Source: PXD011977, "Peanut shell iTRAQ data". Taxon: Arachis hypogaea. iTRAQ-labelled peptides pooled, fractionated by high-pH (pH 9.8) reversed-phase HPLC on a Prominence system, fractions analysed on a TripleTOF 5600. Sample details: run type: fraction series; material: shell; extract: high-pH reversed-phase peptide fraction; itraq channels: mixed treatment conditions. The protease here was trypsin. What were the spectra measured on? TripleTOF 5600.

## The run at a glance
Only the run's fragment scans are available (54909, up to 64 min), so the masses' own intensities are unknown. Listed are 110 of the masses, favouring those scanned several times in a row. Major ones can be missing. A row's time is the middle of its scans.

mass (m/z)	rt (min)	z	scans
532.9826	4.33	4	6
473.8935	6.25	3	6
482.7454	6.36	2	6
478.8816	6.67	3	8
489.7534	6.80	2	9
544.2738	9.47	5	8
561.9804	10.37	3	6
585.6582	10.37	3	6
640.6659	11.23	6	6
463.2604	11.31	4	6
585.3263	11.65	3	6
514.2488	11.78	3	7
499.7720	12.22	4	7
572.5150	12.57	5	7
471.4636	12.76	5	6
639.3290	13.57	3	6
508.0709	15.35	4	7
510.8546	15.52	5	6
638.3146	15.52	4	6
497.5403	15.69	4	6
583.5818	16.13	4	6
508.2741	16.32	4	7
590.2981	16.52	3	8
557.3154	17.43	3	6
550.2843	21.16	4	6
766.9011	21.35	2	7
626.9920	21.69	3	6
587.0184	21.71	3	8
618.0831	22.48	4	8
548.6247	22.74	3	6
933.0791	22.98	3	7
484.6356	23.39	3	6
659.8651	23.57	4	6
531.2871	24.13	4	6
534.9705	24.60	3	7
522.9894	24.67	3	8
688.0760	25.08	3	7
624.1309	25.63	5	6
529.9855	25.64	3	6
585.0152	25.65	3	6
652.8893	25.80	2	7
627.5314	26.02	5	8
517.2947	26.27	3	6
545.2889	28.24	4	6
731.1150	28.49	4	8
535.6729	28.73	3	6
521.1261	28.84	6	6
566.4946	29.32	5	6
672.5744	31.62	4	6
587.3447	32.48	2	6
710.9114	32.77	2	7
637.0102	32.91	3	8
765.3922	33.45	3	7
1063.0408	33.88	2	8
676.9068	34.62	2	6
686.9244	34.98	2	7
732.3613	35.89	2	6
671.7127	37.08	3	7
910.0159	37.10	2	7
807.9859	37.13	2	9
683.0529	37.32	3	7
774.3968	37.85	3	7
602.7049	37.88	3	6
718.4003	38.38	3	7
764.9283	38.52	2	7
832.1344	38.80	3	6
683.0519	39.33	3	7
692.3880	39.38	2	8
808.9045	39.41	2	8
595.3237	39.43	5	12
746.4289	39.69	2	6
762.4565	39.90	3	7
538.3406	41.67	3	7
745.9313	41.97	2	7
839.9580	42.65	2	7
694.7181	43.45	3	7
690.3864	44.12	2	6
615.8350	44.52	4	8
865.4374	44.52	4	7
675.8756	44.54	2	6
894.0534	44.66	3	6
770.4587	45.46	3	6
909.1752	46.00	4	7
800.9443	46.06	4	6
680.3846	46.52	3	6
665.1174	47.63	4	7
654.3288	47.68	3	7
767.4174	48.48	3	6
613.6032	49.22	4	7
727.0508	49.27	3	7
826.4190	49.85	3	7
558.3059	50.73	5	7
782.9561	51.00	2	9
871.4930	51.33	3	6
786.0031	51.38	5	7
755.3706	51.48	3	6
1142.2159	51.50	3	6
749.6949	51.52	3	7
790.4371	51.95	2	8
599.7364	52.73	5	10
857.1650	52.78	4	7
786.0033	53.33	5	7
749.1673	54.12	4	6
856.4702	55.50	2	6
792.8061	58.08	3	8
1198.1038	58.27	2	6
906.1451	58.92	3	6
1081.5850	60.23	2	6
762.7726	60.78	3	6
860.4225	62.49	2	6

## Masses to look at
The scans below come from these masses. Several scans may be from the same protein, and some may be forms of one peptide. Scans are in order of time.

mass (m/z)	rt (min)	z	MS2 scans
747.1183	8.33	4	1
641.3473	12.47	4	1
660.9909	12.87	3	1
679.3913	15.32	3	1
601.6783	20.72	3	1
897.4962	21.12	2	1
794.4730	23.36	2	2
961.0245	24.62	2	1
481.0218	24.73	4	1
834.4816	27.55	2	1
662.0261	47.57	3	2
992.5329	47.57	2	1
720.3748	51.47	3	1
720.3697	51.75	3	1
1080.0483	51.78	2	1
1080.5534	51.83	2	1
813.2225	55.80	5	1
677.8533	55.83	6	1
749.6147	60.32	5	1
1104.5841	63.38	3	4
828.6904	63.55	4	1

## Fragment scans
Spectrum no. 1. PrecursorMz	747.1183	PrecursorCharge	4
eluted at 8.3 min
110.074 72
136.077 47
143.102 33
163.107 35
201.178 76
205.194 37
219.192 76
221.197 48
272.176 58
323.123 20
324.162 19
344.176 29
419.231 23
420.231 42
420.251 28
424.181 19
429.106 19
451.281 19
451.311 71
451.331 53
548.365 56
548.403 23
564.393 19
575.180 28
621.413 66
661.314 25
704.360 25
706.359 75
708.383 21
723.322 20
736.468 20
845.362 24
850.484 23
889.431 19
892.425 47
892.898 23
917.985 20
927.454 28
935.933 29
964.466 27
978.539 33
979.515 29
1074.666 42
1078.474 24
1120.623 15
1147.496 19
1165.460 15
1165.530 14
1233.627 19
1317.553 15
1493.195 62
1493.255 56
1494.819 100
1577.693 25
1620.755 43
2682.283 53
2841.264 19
Matched peaks: {"136.077": "imm Y", "451.311": "y1", "564.393": "y2", "621.413": "y3", "706.359": "b5", "850.484": "y5", "892.425": "b14^2", "935.933": "b15^2", "978.539": "y7", "1233.627": "b10", "1620.755": "b13"}
Candidates:
  [iTRAQ8plex]-TGGAN[Deamidated]GSIRNEEEYSHGANN[Deamidated]GLK[iTRAQ8plex] (strong)
Source protein: L-ascorbate peroxidase (Ahy_A03g016422, A0A445A8F3)

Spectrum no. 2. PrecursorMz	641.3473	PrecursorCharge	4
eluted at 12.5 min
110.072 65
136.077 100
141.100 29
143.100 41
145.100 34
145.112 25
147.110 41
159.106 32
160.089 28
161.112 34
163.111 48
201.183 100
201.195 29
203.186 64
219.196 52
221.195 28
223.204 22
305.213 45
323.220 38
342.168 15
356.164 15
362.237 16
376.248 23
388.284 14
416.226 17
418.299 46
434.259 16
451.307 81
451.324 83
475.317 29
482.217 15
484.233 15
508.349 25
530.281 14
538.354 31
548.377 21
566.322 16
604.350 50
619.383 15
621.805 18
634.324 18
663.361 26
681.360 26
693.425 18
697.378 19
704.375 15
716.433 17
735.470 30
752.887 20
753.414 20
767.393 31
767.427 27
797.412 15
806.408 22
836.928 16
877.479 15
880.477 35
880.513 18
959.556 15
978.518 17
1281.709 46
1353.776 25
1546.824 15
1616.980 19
Matched peaks: {"110.072": "imm H", "136.077": "imm Y", "305.213": "intact tag", "362.237": "b1", "451.324": "y1", "475.317": "b2", "604.350": "b3", "735.470": "y4", "752.887": "b11^2", "767.427": "b4", "836.928": "b13-18^2", "880.513": "b5", "959.556": "y6", "1281.709": "p^2"}
Candidates:
  [iTRAQ8plex]-GIEYLHSQGTNVSHGNIK[iTRAQ8plex] (very strong)
Source protein: Protein kinase domain-containing protein (Ahy_A03g010720, A0A445DNB1)

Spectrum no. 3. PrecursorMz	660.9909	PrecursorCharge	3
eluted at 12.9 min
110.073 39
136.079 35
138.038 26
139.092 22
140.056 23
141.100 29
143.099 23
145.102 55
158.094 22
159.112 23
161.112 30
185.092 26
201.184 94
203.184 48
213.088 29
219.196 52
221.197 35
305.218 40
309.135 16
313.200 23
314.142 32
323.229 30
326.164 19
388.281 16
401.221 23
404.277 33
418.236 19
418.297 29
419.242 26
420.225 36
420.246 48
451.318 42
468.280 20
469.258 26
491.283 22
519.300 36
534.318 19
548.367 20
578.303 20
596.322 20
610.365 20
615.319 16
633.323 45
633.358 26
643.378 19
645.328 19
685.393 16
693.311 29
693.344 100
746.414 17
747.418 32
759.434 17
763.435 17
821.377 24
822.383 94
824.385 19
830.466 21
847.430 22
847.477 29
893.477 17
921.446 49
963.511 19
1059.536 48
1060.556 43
Matched peaks: {"158.094": "y1-17", "401.221": "y4-17", "418.236": "y4", "420.246": "b1", "491.283": "b2", "578.303": "b3", "615.319": "y6-18", "633.323": "y6", "693.344": "b4", "746.414": "y7", "747.418": "y7 iso1", "822.383": "b5", "847.477": "y8", "921.446": "b6", "1059.536": "y10"}
Candidates:
  [iTRAQ8plex]-DASDEVPDTINTGVSR selected as M+1 (very strong)
Source protein: PA domain-containing protein (Ahy_A05g024634, A0A445D6A2)

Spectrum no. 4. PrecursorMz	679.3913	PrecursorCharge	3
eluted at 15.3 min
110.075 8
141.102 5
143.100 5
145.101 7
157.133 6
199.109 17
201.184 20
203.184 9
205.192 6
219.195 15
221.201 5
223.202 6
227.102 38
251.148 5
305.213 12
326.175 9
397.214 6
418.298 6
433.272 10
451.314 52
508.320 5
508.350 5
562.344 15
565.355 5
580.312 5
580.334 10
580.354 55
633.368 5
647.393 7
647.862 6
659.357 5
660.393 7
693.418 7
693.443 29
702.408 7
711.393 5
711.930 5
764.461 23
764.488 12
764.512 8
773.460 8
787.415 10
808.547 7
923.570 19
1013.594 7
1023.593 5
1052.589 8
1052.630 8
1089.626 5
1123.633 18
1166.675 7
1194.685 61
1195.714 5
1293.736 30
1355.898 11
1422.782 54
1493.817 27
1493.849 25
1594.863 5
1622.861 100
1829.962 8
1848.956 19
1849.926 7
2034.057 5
Matched peaks: {"433.272": "b2", "451.314": "y1", "565.355": "y2", "659.357": "b4", "702.408": "y3", "773.460": "y4", "787.415": "b5", "1013.594": "b7", "1023.593": "y6"}
Candidates:
  [iTRAQ8plex]-GAPEQILHLAHNK[iTRAQ8plex] (strong)
Source protein: Plasma membrane ATPase (Ahy_B01g057026, A0A445B027)

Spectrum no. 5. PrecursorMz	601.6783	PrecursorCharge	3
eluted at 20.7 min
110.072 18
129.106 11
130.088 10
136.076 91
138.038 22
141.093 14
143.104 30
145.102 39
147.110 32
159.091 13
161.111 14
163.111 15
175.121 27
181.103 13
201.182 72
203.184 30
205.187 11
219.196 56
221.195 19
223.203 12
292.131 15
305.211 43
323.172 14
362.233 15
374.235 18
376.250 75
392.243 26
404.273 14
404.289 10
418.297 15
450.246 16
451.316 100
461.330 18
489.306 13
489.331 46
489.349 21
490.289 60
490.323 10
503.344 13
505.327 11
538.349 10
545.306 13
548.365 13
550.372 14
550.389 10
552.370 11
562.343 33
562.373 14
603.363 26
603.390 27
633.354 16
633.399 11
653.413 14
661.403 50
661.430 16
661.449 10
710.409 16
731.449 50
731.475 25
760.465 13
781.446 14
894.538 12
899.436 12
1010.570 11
Matched peaks: {"136.076": "imm Y", "305.211": "intact tag", "376.250": "b1", "451.316": "y1", "461.330": "a2", "489.331": "b2", "550.389": "y2", "710.409": "y3", "731.449": "b4", "781.446": "y4", "894.538": "b5"}
Candidates:
  [iTRAQ8plex]-ALLEYQAC[Carbamidomethyl]VK[iTRAQ8plex] (very strong)
Source protein: Cytochrome b-c1 complex subunit 6 (Ahy_B10g101312, A0A444WZ62)

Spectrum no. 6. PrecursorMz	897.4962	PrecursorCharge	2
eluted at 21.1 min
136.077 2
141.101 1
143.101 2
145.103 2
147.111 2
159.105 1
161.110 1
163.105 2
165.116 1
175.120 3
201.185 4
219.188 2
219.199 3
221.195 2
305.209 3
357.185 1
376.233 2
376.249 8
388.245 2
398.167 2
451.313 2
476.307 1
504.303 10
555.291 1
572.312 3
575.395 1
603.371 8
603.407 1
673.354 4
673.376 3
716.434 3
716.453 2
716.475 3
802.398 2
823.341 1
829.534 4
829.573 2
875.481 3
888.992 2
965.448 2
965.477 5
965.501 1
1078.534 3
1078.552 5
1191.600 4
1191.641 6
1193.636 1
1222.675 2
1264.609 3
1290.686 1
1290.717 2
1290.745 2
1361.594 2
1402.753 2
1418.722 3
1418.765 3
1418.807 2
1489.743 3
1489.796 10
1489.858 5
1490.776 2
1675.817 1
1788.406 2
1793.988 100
Matched peaks: {"136.077": "imm Y", "175.120": "y1", "305.209": "intact tag", "376.249": "b1", "476.307": "a2", "504.303": "b2", "555.291": "y6-17", "572.312": "y6", "603.371": "b3", "673.354": "y7", "716.453": "b4", "802.398": "y8", "829.534": "b5", "888.992": "p-17^2", "965.477": "y9", "1078.552": "y10", "1191.641": "y11", "1222.675": "b8", "1290.717": "y12", "1418.765": "y13", "1793.988": "p"}
Candidates:
  [iTRAQ8plex]-AQVLIYETPSAAAR (very strong)
Source protein: NAD-dependent epimerase/dehydratase domain-containing protein (Ahy_B04g069743, A0A444ZDF2)

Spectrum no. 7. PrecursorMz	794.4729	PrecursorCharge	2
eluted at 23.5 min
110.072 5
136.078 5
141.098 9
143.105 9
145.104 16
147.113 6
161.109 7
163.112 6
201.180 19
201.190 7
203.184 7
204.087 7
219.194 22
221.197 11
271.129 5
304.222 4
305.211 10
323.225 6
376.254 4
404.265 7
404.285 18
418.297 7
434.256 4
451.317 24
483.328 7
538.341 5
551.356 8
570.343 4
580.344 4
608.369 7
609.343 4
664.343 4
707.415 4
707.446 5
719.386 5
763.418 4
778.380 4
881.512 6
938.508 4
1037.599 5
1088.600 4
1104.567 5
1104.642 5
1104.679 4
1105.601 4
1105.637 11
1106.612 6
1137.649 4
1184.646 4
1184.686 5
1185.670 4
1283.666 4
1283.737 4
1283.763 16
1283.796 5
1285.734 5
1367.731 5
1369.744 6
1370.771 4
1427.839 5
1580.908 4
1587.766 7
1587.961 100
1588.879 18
Matched peaks: {"305.211": "intact tag", "404.285": "b1", "451.317": "y1", "551.356": "b2", "608.369": "b3", "707.446": "b4", "881.512": "y5", "1037.599": "y7", "1137.649": "b8", "1184.686": "y8", "1587.961": "p"}
Candidates:
  [iTRAQ8plex]-VFGVSTLEK[iTRAQ8plex] (very strong)
Source protein: Plasma membrane ATPase (Ahy_B01g057026, A0A445B027)

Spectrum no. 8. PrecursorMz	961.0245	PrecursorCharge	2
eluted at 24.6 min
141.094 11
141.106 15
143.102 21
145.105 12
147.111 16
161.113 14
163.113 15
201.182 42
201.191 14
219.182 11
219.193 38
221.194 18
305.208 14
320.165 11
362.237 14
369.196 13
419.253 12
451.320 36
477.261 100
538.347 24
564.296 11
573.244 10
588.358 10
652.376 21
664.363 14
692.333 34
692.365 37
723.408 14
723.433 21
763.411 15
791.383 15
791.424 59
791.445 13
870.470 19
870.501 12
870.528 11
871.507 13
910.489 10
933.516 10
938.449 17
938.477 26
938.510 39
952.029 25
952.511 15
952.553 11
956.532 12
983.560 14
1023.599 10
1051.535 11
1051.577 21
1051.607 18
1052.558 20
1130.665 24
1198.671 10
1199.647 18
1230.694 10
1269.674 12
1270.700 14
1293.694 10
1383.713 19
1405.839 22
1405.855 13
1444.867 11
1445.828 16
Matched peaks: {"362.237": "b1", "451.320": "y1", "477.261": "b2", "538.347": "y2", "564.296": "b3", "664.363": "a4", "692.365": "b4", "723.433": "y4", "791.424": "b5", "870.501": "y5", "871.507": "y5 iso1", "938.477": "b6", "952.029": "p-18^2", "952.511": "p-17^2", "1051.577": "b7", "1130.665": "y7", "1269.674": "b9", "1383.713": "b10"}
Candidates:
  [iTRAQ8plex]-GDSQVFLFANSK[iTRAQ8plex] (very strong)
Source protein: Large ribosomal subunit protein eL24 (Ahy_A02g005568, A0A445E7L6)

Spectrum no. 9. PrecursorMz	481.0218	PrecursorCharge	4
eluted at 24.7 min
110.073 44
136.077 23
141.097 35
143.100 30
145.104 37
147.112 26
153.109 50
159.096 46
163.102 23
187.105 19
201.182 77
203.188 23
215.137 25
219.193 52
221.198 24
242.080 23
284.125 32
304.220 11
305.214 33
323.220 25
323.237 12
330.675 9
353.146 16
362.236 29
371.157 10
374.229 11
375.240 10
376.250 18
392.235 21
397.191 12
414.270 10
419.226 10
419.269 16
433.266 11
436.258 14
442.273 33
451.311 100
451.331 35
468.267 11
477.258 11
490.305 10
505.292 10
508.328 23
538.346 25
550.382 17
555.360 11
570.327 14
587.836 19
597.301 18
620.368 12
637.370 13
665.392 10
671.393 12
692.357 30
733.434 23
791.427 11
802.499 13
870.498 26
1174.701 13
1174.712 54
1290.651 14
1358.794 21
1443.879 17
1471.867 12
Same neutral mass as scan 8, at another charge and at about the same time. The peaks in common include scan 8's b1, b2, b4, b5, y1, y2 and y5.
Matched peaks: {"305.214": "intact tag", "362.236": "b1", "451.311": "y1", "477.258": "b2", "538.346": "y2", "692.357": "b4", "791.427": "b5", "870.498": "y5"}
Candidates:
  [iTRAQ8plex]-GDSQVFLFANSK[iTRAQ8plex] (strong)
Source protein: Large ribosomal subunit protein eL24 (Ahy_A02g005568, A0A445E7L6)

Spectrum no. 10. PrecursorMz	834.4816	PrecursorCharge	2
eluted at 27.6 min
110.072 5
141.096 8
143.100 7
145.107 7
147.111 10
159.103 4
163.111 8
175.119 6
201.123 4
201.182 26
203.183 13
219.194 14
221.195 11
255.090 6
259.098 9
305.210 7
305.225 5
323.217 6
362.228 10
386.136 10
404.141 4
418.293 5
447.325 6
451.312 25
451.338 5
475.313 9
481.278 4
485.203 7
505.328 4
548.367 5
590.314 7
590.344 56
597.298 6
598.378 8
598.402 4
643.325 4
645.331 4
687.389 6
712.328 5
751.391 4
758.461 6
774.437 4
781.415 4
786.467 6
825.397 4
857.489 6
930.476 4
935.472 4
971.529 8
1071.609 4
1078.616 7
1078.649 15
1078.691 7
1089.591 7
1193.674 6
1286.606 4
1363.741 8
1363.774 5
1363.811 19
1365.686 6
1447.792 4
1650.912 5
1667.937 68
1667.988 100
Matched peaks: {"305.210": "intact tag", "362.228": "b1", "447.325": "a2", "451.312": "y1", "475.313": "b2", "590.344": "b3", "598.378": "y2", "687.389": "b4", "758.461": "a5", "786.467": "b5", "857.489": "b6", "971.529": "b7", "1078.649": "y7", "1193.674": "y8"}
Candidates:
  [iTRAQ8plex]-GLDPVANVFK[iTRAQ8plex] (strong)
Source protein: Cullin-1 (Ahy_A05g022378, A0A445D0L5)

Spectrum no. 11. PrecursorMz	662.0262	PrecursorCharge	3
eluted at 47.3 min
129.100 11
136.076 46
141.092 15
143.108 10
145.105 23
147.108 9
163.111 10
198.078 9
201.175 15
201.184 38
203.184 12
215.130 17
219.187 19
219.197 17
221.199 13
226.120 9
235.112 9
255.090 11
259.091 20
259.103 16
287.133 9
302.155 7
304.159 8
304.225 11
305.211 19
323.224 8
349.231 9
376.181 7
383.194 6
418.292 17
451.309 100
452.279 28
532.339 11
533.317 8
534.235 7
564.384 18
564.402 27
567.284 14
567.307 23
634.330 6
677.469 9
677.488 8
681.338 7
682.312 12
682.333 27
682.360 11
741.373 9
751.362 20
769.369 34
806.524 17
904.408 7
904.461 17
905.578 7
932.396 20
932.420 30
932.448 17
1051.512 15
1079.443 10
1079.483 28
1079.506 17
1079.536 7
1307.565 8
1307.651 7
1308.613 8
Matched peaks: {"136.076": "imm Y", "305.211": "intact tag", "452.279": "b1", "564.402": "y2", "567.307": "b2", "677.488": "y3", "682.333": "b3", "741.373": "a4", "751.362": "b4-18", "769.369": "b4", "806.524": "y4", "932.420": "b5", "1079.506": "b6"}
Candidates:
  [iTRAQ8plex]-FDN[Deamidated]SYFVELLK[iTRAQ8plex] (very strong)
Source protein: L-ascorbate peroxidase (Ahy_A03g016422, A0A445A8F3)

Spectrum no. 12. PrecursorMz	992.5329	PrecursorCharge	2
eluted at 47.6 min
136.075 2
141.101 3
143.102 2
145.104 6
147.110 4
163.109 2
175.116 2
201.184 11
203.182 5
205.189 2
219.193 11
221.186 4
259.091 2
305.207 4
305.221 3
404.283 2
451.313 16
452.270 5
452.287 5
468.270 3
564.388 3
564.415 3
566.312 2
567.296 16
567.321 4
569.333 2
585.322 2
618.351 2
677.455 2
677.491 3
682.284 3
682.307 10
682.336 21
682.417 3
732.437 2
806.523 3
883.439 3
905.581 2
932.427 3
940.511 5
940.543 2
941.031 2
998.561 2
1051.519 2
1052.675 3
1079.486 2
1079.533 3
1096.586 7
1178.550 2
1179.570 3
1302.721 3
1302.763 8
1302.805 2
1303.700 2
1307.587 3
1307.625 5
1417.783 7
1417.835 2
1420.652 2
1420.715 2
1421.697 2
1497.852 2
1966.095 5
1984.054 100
Same neutral mass as scan 11, in a different charge state and at about the same time. Recurring here: that scan's b1, b3, b5, b6, y3 and y4.
Matched peaks: {"136.075": "imm Y", "451.313": "y1", "452.287": "b1", "677.491": "y3", "682.336": "b3", "806.523": "y4", "905.581": "y5", "932.427": "b5", "1052.675": "y6", "1079.486": "b6", "1178.550": "b7", "1302.763": "y8", "1307.625": "b8", "1417.783": "y9", "1420.715": "b9"}
Candidates:
  [iTRAQ8plex]-FDN[Deamidated]SYFVELLK[iTRAQ8plex] (very strong)
Source protein: L-ascorbate peroxidase (Ahy_A03g016422, A0A445A8F3)

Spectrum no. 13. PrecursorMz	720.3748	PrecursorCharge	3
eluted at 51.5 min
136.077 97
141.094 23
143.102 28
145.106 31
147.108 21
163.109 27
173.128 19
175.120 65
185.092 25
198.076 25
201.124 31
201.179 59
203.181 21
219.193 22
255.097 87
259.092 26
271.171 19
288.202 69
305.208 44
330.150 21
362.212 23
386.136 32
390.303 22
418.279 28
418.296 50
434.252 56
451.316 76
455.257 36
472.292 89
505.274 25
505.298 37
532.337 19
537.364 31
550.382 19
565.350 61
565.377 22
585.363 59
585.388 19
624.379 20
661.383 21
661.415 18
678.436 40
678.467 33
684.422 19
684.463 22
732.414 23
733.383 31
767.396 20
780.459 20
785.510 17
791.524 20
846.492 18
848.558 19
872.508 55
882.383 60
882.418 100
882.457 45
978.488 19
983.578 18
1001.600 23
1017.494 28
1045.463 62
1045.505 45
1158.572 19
Matched peaks: {"136.077": "imm Y", "175.120": "y1", "271.171": "y2-17", "288.202": "y2", "434.252": "b1", "455.257": "y4-17", "472.292": "y4", "505.298": "b2", "585.363": "y5", "767.396": "b4", "872.508": "y8", "882.418": "b5", "1045.463": "b6", "1158.572": "b7"}
Candidates:
  [iTRAQ8plex]-EAFDDYIESTVLPSLR (very strong)
Source protein: Cullin-1 (Ahy_A05g022378, A0A445D0L5)

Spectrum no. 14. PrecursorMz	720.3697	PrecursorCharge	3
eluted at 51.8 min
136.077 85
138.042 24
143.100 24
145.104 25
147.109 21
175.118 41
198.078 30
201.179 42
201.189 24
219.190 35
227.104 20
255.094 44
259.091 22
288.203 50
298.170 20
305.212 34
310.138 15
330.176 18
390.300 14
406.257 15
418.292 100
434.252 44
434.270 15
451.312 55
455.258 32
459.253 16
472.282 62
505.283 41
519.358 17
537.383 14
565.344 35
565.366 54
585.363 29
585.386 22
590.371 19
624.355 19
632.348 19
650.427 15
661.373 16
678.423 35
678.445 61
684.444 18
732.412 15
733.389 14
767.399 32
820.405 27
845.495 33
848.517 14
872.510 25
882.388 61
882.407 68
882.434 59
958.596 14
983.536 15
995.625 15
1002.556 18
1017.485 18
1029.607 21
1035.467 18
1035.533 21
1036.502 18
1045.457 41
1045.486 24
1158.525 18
Same precursor as scan 13 and at about the same time. The peaks in common include scan 13's b4, b5, b6, y1, y2, y4, y5 and y8.
Matched peaks: {"136.077": "imm Y", "175.118": "y1", "288.203": "y2", "305.212": "intact tag", "406.257": "a1", "434.252": "b1", "455.258": "y4-17", "472.282": "y4", "505.283": "b2", "585.363": "y5", "624.355": "a3", "684.444": "y6", "767.399": "b4", "872.510": "y8", "882.407": "b5", "983.536": "y9-18", "1045.486": "b6"}
Candidates:
  [iTRAQ8plex]-EAFDDYIESTVLPSLR (very strong)
Source protein: Cullin-1 (Ahy_A05g022378, A0A445D0L5)

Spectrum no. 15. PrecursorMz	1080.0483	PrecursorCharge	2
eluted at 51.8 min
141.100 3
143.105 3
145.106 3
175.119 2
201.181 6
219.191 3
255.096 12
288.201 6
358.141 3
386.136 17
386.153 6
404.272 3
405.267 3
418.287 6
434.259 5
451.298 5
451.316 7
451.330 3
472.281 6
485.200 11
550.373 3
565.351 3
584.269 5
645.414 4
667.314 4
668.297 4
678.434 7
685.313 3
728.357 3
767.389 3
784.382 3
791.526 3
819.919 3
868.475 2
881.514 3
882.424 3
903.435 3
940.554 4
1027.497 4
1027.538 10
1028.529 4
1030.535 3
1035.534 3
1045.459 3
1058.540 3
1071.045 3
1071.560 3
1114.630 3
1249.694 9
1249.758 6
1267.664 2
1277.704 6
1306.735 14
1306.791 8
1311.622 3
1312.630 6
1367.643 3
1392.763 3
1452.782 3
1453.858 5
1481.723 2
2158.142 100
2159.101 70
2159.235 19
Same neutral mass as scan 14, at another charge and at about the same time. Recurring here: that scan's b1, b4, b5, y1, y2 and y4.
Matched peaks: {"175.119": "y1", "288.201": "y2", "434.259": "b1", "472.281": "y4", "767.389": "b4", "882.424": "b5", "1045.459": "b6", "1071.045": "p-18^2", "1071.560": "p-17^2", "1114.630": "y10", "1277.704": "y11", "1392.763": "y12", "2159.101": "p"}
Candidates:
  [iTRAQ8plex]-EAFDDYIESTVLPSLR (strong)
Source protein: Cullin-1 (Ahy_A05g022378, A0A445D0L5)

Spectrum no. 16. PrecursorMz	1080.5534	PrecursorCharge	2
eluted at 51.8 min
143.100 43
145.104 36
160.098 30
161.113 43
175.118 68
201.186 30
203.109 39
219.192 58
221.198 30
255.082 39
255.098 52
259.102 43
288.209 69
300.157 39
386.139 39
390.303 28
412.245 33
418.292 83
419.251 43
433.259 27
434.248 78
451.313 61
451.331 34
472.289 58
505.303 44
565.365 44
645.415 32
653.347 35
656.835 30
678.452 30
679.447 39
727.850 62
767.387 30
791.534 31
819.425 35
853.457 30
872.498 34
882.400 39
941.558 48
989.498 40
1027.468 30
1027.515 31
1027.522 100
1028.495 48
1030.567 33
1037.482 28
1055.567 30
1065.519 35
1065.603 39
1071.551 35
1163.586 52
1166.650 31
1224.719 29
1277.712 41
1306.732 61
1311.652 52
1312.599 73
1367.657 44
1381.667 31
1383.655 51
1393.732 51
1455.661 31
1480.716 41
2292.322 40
Matched peaks: {"175.118": "y1", "434.248": "b1", "472.289": "y4", "767.387": "b4", "882.400": "b5", "1027.468": "b6-18", "1071.551": "p-17^2", "1277.712": "y11"}
Candidates:
  [iTRAQ8plex]-EAFDDYIESTVLPSLR selected as M+1 (moderate)
Source protein: Cullin-1 (Ahy_A05g022378, A0A445D0L5), if the peptide is right

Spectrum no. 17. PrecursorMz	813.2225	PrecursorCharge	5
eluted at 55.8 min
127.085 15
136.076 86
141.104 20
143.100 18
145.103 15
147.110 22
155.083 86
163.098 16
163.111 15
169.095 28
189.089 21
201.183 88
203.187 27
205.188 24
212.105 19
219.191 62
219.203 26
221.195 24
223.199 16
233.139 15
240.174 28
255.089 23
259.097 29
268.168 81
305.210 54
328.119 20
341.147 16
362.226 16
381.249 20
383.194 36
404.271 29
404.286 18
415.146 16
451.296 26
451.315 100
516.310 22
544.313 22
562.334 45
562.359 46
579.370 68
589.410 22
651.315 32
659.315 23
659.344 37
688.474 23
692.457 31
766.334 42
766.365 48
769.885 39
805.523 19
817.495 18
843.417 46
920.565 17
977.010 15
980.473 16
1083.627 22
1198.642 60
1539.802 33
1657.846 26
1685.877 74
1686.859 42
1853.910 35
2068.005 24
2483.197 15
Matched peaks: {"136.076": "imm Y", "305.210": "intact tag", "362.226": "b1", "381.249": "int PGIL", "451.315": "y1", "544.313": "int PGILY", "562.359": "y2-17", "579.370": "y2", "651.315": "b4", "692.457": "y3", "766.365": "b5", "769.885": "b9^2", "805.523": "y4", "843.417": "b10^2", "920.565": "y5", "977.010": "b13^2", "1083.627": "y6", "1198.642": "b6", "1657.846": "a10", "1685.877": "b10", "1853.910": "b12", "2068.005": "b14", "2483.197": "b18-17"}
Candidates:
  [iTRAQ8plex]-GSSDDK[iTRAQ8plex]PNEFPAVDTEDSVPGILYDLLQK[iTRAQ8plex] (strong)
Source protein: Microtubule-associated protein (Ahy_A03g010796, A0A445DNH7)

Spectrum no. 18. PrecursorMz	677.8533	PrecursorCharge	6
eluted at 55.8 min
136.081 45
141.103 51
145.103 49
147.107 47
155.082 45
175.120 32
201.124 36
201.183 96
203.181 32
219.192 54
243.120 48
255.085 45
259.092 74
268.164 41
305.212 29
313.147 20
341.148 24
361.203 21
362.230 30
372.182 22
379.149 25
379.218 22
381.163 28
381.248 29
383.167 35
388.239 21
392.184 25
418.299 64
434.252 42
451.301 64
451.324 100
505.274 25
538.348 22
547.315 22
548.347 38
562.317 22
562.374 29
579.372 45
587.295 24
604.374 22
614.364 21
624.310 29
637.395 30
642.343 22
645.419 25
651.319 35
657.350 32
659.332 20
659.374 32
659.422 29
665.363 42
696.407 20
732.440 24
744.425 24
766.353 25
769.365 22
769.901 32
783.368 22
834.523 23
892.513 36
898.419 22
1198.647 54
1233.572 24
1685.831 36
Same neutral mass as scan 17, at another charge and at about the same time. Recurring here: scan 17's b1, b4, b5, b6, b9^2, y1 and y2.
Matched peaks: {"305.212": "intact tag", "362.230": "b1", "451.324": "y1", "579.372": "y2", "651.319": "b4", "732.440": "y10^2", "766.353": "b5", "769.901": "b9^2", "1198.647": "b6", "1685.831": "b10"}
Candidates:
  [iTRAQ8plex]-GSSDDK[iTRAQ8plex]PNEFPAVDTEDSVPGILYDLLQK[iTRAQ8plex] (strong)
Source protein: Microtubule-associated protein (Ahy_A03g010796, A0A445DNH7)

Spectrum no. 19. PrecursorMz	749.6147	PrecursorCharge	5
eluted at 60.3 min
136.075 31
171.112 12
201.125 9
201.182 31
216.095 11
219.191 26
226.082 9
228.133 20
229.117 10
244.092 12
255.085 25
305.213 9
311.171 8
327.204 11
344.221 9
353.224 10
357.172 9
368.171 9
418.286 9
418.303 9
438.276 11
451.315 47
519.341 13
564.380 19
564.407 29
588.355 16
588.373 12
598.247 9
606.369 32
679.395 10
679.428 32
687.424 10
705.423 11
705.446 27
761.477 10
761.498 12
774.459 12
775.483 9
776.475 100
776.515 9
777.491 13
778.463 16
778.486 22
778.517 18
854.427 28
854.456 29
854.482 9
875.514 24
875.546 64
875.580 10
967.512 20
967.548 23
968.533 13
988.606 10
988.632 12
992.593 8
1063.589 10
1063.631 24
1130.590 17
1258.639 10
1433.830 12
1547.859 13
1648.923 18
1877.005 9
Matched peaks: {"136.075": "imm Y", "216.095": "int TGG", "228.133": "int AGV", "305.213": "intact tag", "327.204": "int AGVV", "418.303": "b1", "451.315": "y1", "761.498": "y4", "774.459": "y12^2", "854.456": "b5", "967.548": "b6", "1130.590": "b7", "1258.639": "b8", "1433.830": "y10", "1547.859": "y12", "1648.923": "y13", "1877.005": "y15"}
Candidates:
  [iTRAQ8plex]-ISYADLYQLAGVVAVEVTGGPTVEFVPGRK[iTRAQ8plex] (strong)
Source protein: L-ascorbate peroxidase (Ahy_A03g016422, A0A445A8F3)
Looks chimeric with: [iTRAQ8plex]-TLSVAVINESGDINTIADVVDLK[iTRAQ8plex] (4+), giving b2 519.341, b3 606.369, y3 679.428, b4 705.446, b5 776.475, b6 875.546, b7 988.632, y6 992.593, y7 1063.631

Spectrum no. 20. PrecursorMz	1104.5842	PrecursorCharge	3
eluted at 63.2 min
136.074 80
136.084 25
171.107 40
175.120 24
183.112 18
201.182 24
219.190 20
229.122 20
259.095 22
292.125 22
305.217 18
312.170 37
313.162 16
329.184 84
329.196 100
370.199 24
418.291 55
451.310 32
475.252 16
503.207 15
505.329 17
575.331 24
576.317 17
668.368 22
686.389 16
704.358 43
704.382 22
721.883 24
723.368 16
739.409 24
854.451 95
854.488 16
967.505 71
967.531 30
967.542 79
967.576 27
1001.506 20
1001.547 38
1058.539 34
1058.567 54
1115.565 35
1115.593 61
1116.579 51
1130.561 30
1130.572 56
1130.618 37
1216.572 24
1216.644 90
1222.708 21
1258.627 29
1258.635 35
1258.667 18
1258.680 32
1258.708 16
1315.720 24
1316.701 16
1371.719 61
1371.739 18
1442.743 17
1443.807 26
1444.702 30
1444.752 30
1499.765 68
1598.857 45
Relative to scan 19, this peptide measures about 432.31 Da lighter. Shared peaks include that scan's b1, b5 and b6. Moved by the same mass: scan 19's y4 to 329.196 (y3 here), y13 to 1216.644 (y12 here).
Matched peaks: {"136.074": "imm Y", "175.120": "y1", "312.170": "y3-17", "329.196": "y3", "418.291": "b1", "505.329": "b2", "575.331": "y5", "704.382": "y6", "854.451": "b5", "967.542": "b6", "1001.547": "y9", "1058.567": "y10", "1115.593": "y11", "1130.618": "b7", "1216.644": "y12", "1258.667": "b8", "1315.720": "y13", "1371.739": "b9", "1444.752": "y14", "1598.857": "b12"}
Candidates:
  [iTRAQ8plex]-ISYADLYQLAGVVAVEVTGGPTVEFVPGR (very strong)
Source protein: L-ascorbate peroxidase (Ahy_A03g016422, A0A445A8F3)

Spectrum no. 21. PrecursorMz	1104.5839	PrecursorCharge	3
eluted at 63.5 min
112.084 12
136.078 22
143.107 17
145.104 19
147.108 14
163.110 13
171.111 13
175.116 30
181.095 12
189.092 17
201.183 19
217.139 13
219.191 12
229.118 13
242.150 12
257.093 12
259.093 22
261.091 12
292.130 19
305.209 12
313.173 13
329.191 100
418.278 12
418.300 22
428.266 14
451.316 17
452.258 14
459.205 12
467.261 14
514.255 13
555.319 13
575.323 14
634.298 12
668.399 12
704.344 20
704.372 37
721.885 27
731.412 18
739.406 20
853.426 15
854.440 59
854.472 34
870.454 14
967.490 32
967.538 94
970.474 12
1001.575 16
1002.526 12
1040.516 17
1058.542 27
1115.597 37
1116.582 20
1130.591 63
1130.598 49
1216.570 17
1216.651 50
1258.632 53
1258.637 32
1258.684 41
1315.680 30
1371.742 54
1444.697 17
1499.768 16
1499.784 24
Same precursor as scan 20 and at about the same time. The peaks in common include scan 20's b8, b9, y1, y3, y5, y6, y11 and y12.
Matched peaks: {"136.078": "imm Y", "171.111": "int VA", "175.116": "y1", "229.118": "int DL", "242.150": "int QL", "292.130": "int YQ", "305.209": "intact tag", "329.191": "y3", "418.300": "b1", "428.266": "y4", "575.323": "y5", "668.399": "b3", "704.372": "y6", "854.472": "b5", "967.538": "b6", "1058.542": "y10", "1115.597": "y11", "1130.598": "b7", "1216.651": "y12", "1258.684": "b8", "1315.680": "y13", "1371.742": "b9", "1499.784": "b11"}
Candidates:
  [iTRAQ8plex]-ISYADLYQLAGVVAVEVTGGPTVEFVPGR (very strong)
Source protein: L-ascorbate peroxidase (Ahy_A03g016422, A0A445A8F3)

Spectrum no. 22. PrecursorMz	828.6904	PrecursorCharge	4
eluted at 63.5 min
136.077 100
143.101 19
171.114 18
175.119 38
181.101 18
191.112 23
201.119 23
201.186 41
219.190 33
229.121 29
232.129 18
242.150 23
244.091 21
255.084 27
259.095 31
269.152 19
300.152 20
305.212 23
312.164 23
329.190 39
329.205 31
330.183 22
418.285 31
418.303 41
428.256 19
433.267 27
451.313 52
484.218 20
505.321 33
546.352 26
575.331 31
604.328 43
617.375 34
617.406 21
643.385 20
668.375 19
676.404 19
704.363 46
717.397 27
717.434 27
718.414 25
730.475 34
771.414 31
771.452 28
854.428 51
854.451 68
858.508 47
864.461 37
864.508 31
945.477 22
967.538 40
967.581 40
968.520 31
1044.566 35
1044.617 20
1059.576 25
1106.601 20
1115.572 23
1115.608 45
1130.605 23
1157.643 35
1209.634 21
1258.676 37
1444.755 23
The same neutral mass as scan 20, in a different charge state and at about the same time. Recurring here: scan 20's b6, b7, b8, y1, y3, y5, y11 and y14.
Matched peaks: {"136.077": "imm Y", "175.119": "y1", "242.150": "int LAG", "305.212": "intact tag", "312.164": "y3-17", "329.190": "y3", "418.303": "b1", "428.256": "y4", "505.321": "b2", "575.331": "y5", "704.363": "y6", "854.451": "b5", "967.538": "b6", "1115.572": "y11", "1130.605": "b7", "1258.676": "b8", "1444.755": "y14"}
Candidates:
  [iTRAQ8plex]-ISYADLYQLAGVVAVEVTGGPTVEFVPGR (strong)
Source protein: L-ascorbate peroxidase (Ahy_A03g016422, A0A445A8F3)

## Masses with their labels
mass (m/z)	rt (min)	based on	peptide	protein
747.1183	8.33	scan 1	[iTRAQ8plex]-TGGAN[Deamidated]GSIRNEEEYSHGANN[Deamidated]GLK[iTRAQ8plex]	L-ascorbate peroxidase (A0A445A8F3)
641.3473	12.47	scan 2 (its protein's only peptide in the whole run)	[iTRAQ8plex]-GIEYLHSQGTNVSHGNIK[iTRAQ8plex]	Protein kinase domain-containing protein (A0A445DNB1) (rests on one peptide)
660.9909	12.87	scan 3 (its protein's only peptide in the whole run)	[iTRAQ8plex]-DASDEVPDTINTGVSR selected as M+1	PA domain-containing protein (A0A445D6A2) (rests on one peptide)
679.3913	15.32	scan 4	[iTRAQ8plex]-GAPEQILHLAHNK[iTRAQ8plex]	Plasma membrane ATPase (A0A445B027)
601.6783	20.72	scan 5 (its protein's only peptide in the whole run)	[iTRAQ8plex]-ALLEYQAC[Carbamidomethyl]VK[iTRAQ8plex]	Cytochrome b-c1 complex subunit 6 (A0A444WZ62) (rests on one peptide)
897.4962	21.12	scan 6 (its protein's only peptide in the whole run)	[iTRAQ8plex]-AQVLIYETPSAAAR	NAD-dependent epimerase/dehydratase domain-containing protein (A0A444ZDF2) (rests on one peptide)
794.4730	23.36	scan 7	[iTRAQ8plex]-VFGVSTLEK[iTRAQ8plex]	Plasma membrane ATPase (A0A445B027)
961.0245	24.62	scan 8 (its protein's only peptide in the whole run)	[iTRAQ8plex]-GDSQVFLFANSK[iTRAQ8plex]	Large ribosomal subunit protein eL24 (A0A445E7L6) (rests on one peptide)
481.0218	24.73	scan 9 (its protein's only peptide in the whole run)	[iTRAQ8plex]-GDSQVFLFANSK[iTRAQ8plex]	Large ribosomal subunit protein eL24 (A0A445E7L6) (rests on one peptide)
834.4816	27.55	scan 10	[iTRAQ8plex]-GLDPVANVFK[iTRAQ8plex]	Cullin-1 (A0A445D0L5)
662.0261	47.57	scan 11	[iTRAQ8plex]-FDN[Deamidated]SYFVELLK[iTRAQ8plex]	L-ascorbate peroxidase (A0A445A8F3)
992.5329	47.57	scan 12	[iTRAQ8plex]-FDN[Deamidated]SYFVELLK[iTRAQ8plex]	L-ascorbate peroxidase (A0A445A8F3)
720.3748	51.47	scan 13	[iTRAQ8plex]-EAFDDYIESTVLPSLR	Cullin-1 (A0A445D0L5)
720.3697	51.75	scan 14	[iTRAQ8plex]-EAFDDYIESTVLPSLR	Cullin-1 (A0A445D0L5)
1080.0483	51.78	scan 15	[iTRAQ8plex]-EAFDDYIESTVLPSLR	Cullin-1 (A0A445D0L5)
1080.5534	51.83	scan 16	[iTRAQ8plex]-EAFDDYIESTVLPSLR selected as M+1 (uncertain)	Cullin-1 (A0A445D0L5), if the peptide is right
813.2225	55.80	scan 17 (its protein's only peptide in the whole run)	[iTRAQ8plex]-GSSDDK[iTRAQ8plex]PNEFPAVDTEDSVPGILYDLLQK[iTRAQ8plex]	Microtubule-associated protein (A0A445DNH7) (rests on one peptide)
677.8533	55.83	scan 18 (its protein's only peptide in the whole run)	[iTRAQ8plex]-GSSDDK[iTRAQ8plex]PNEFPAVDTEDSVPGILYDLLQK[iTRAQ8plex]	Microtubule-associated protein (A0A445DNH7) (rests on one peptide)
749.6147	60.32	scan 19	[iTRAQ8plex]-ISYADLYQLAGVVAVEVTGGPTVEFVPGRK[iTRAQ8plex]	L-ascorbate peroxidase (A0A445A8F3)
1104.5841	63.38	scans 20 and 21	[iTRAQ8plex]-ISYADLYQLAGVVAVEVTGGPTVEFVPGR	L-ascorbate peroxidase (A0A445A8F3)
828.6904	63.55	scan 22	[iTRAQ8plex]-ISYADLYQLAGVVAVEVTGGPTVEFVPGR	L-ascorbate peroxidase (A0A445A8F3)

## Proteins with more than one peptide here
- Scans 1, 11, 12, 19, 20, 21 and 22: 4 peptides of L-ascorbate peroxidase (Ahy_A03g016422, A0A445A8F3). These scans cover residues 52-74, 90-119 and 184-194 of its 287 residues.
- Scans 4 and 7: 2 peptides of Plasma membrane ATPase (Ahy_B01g057026, A0A445B027). These scans cover residues 428-440 and 744-752 of its 956 residues.
- Scans 10, 13, 14 and 15: 2 peptides of Cullin-1 (Ahy_A05g022378, A0A445D0L5). These scans cover residues 106-121 and 334-343 of its 776 residues. Scan 16 may belong here too.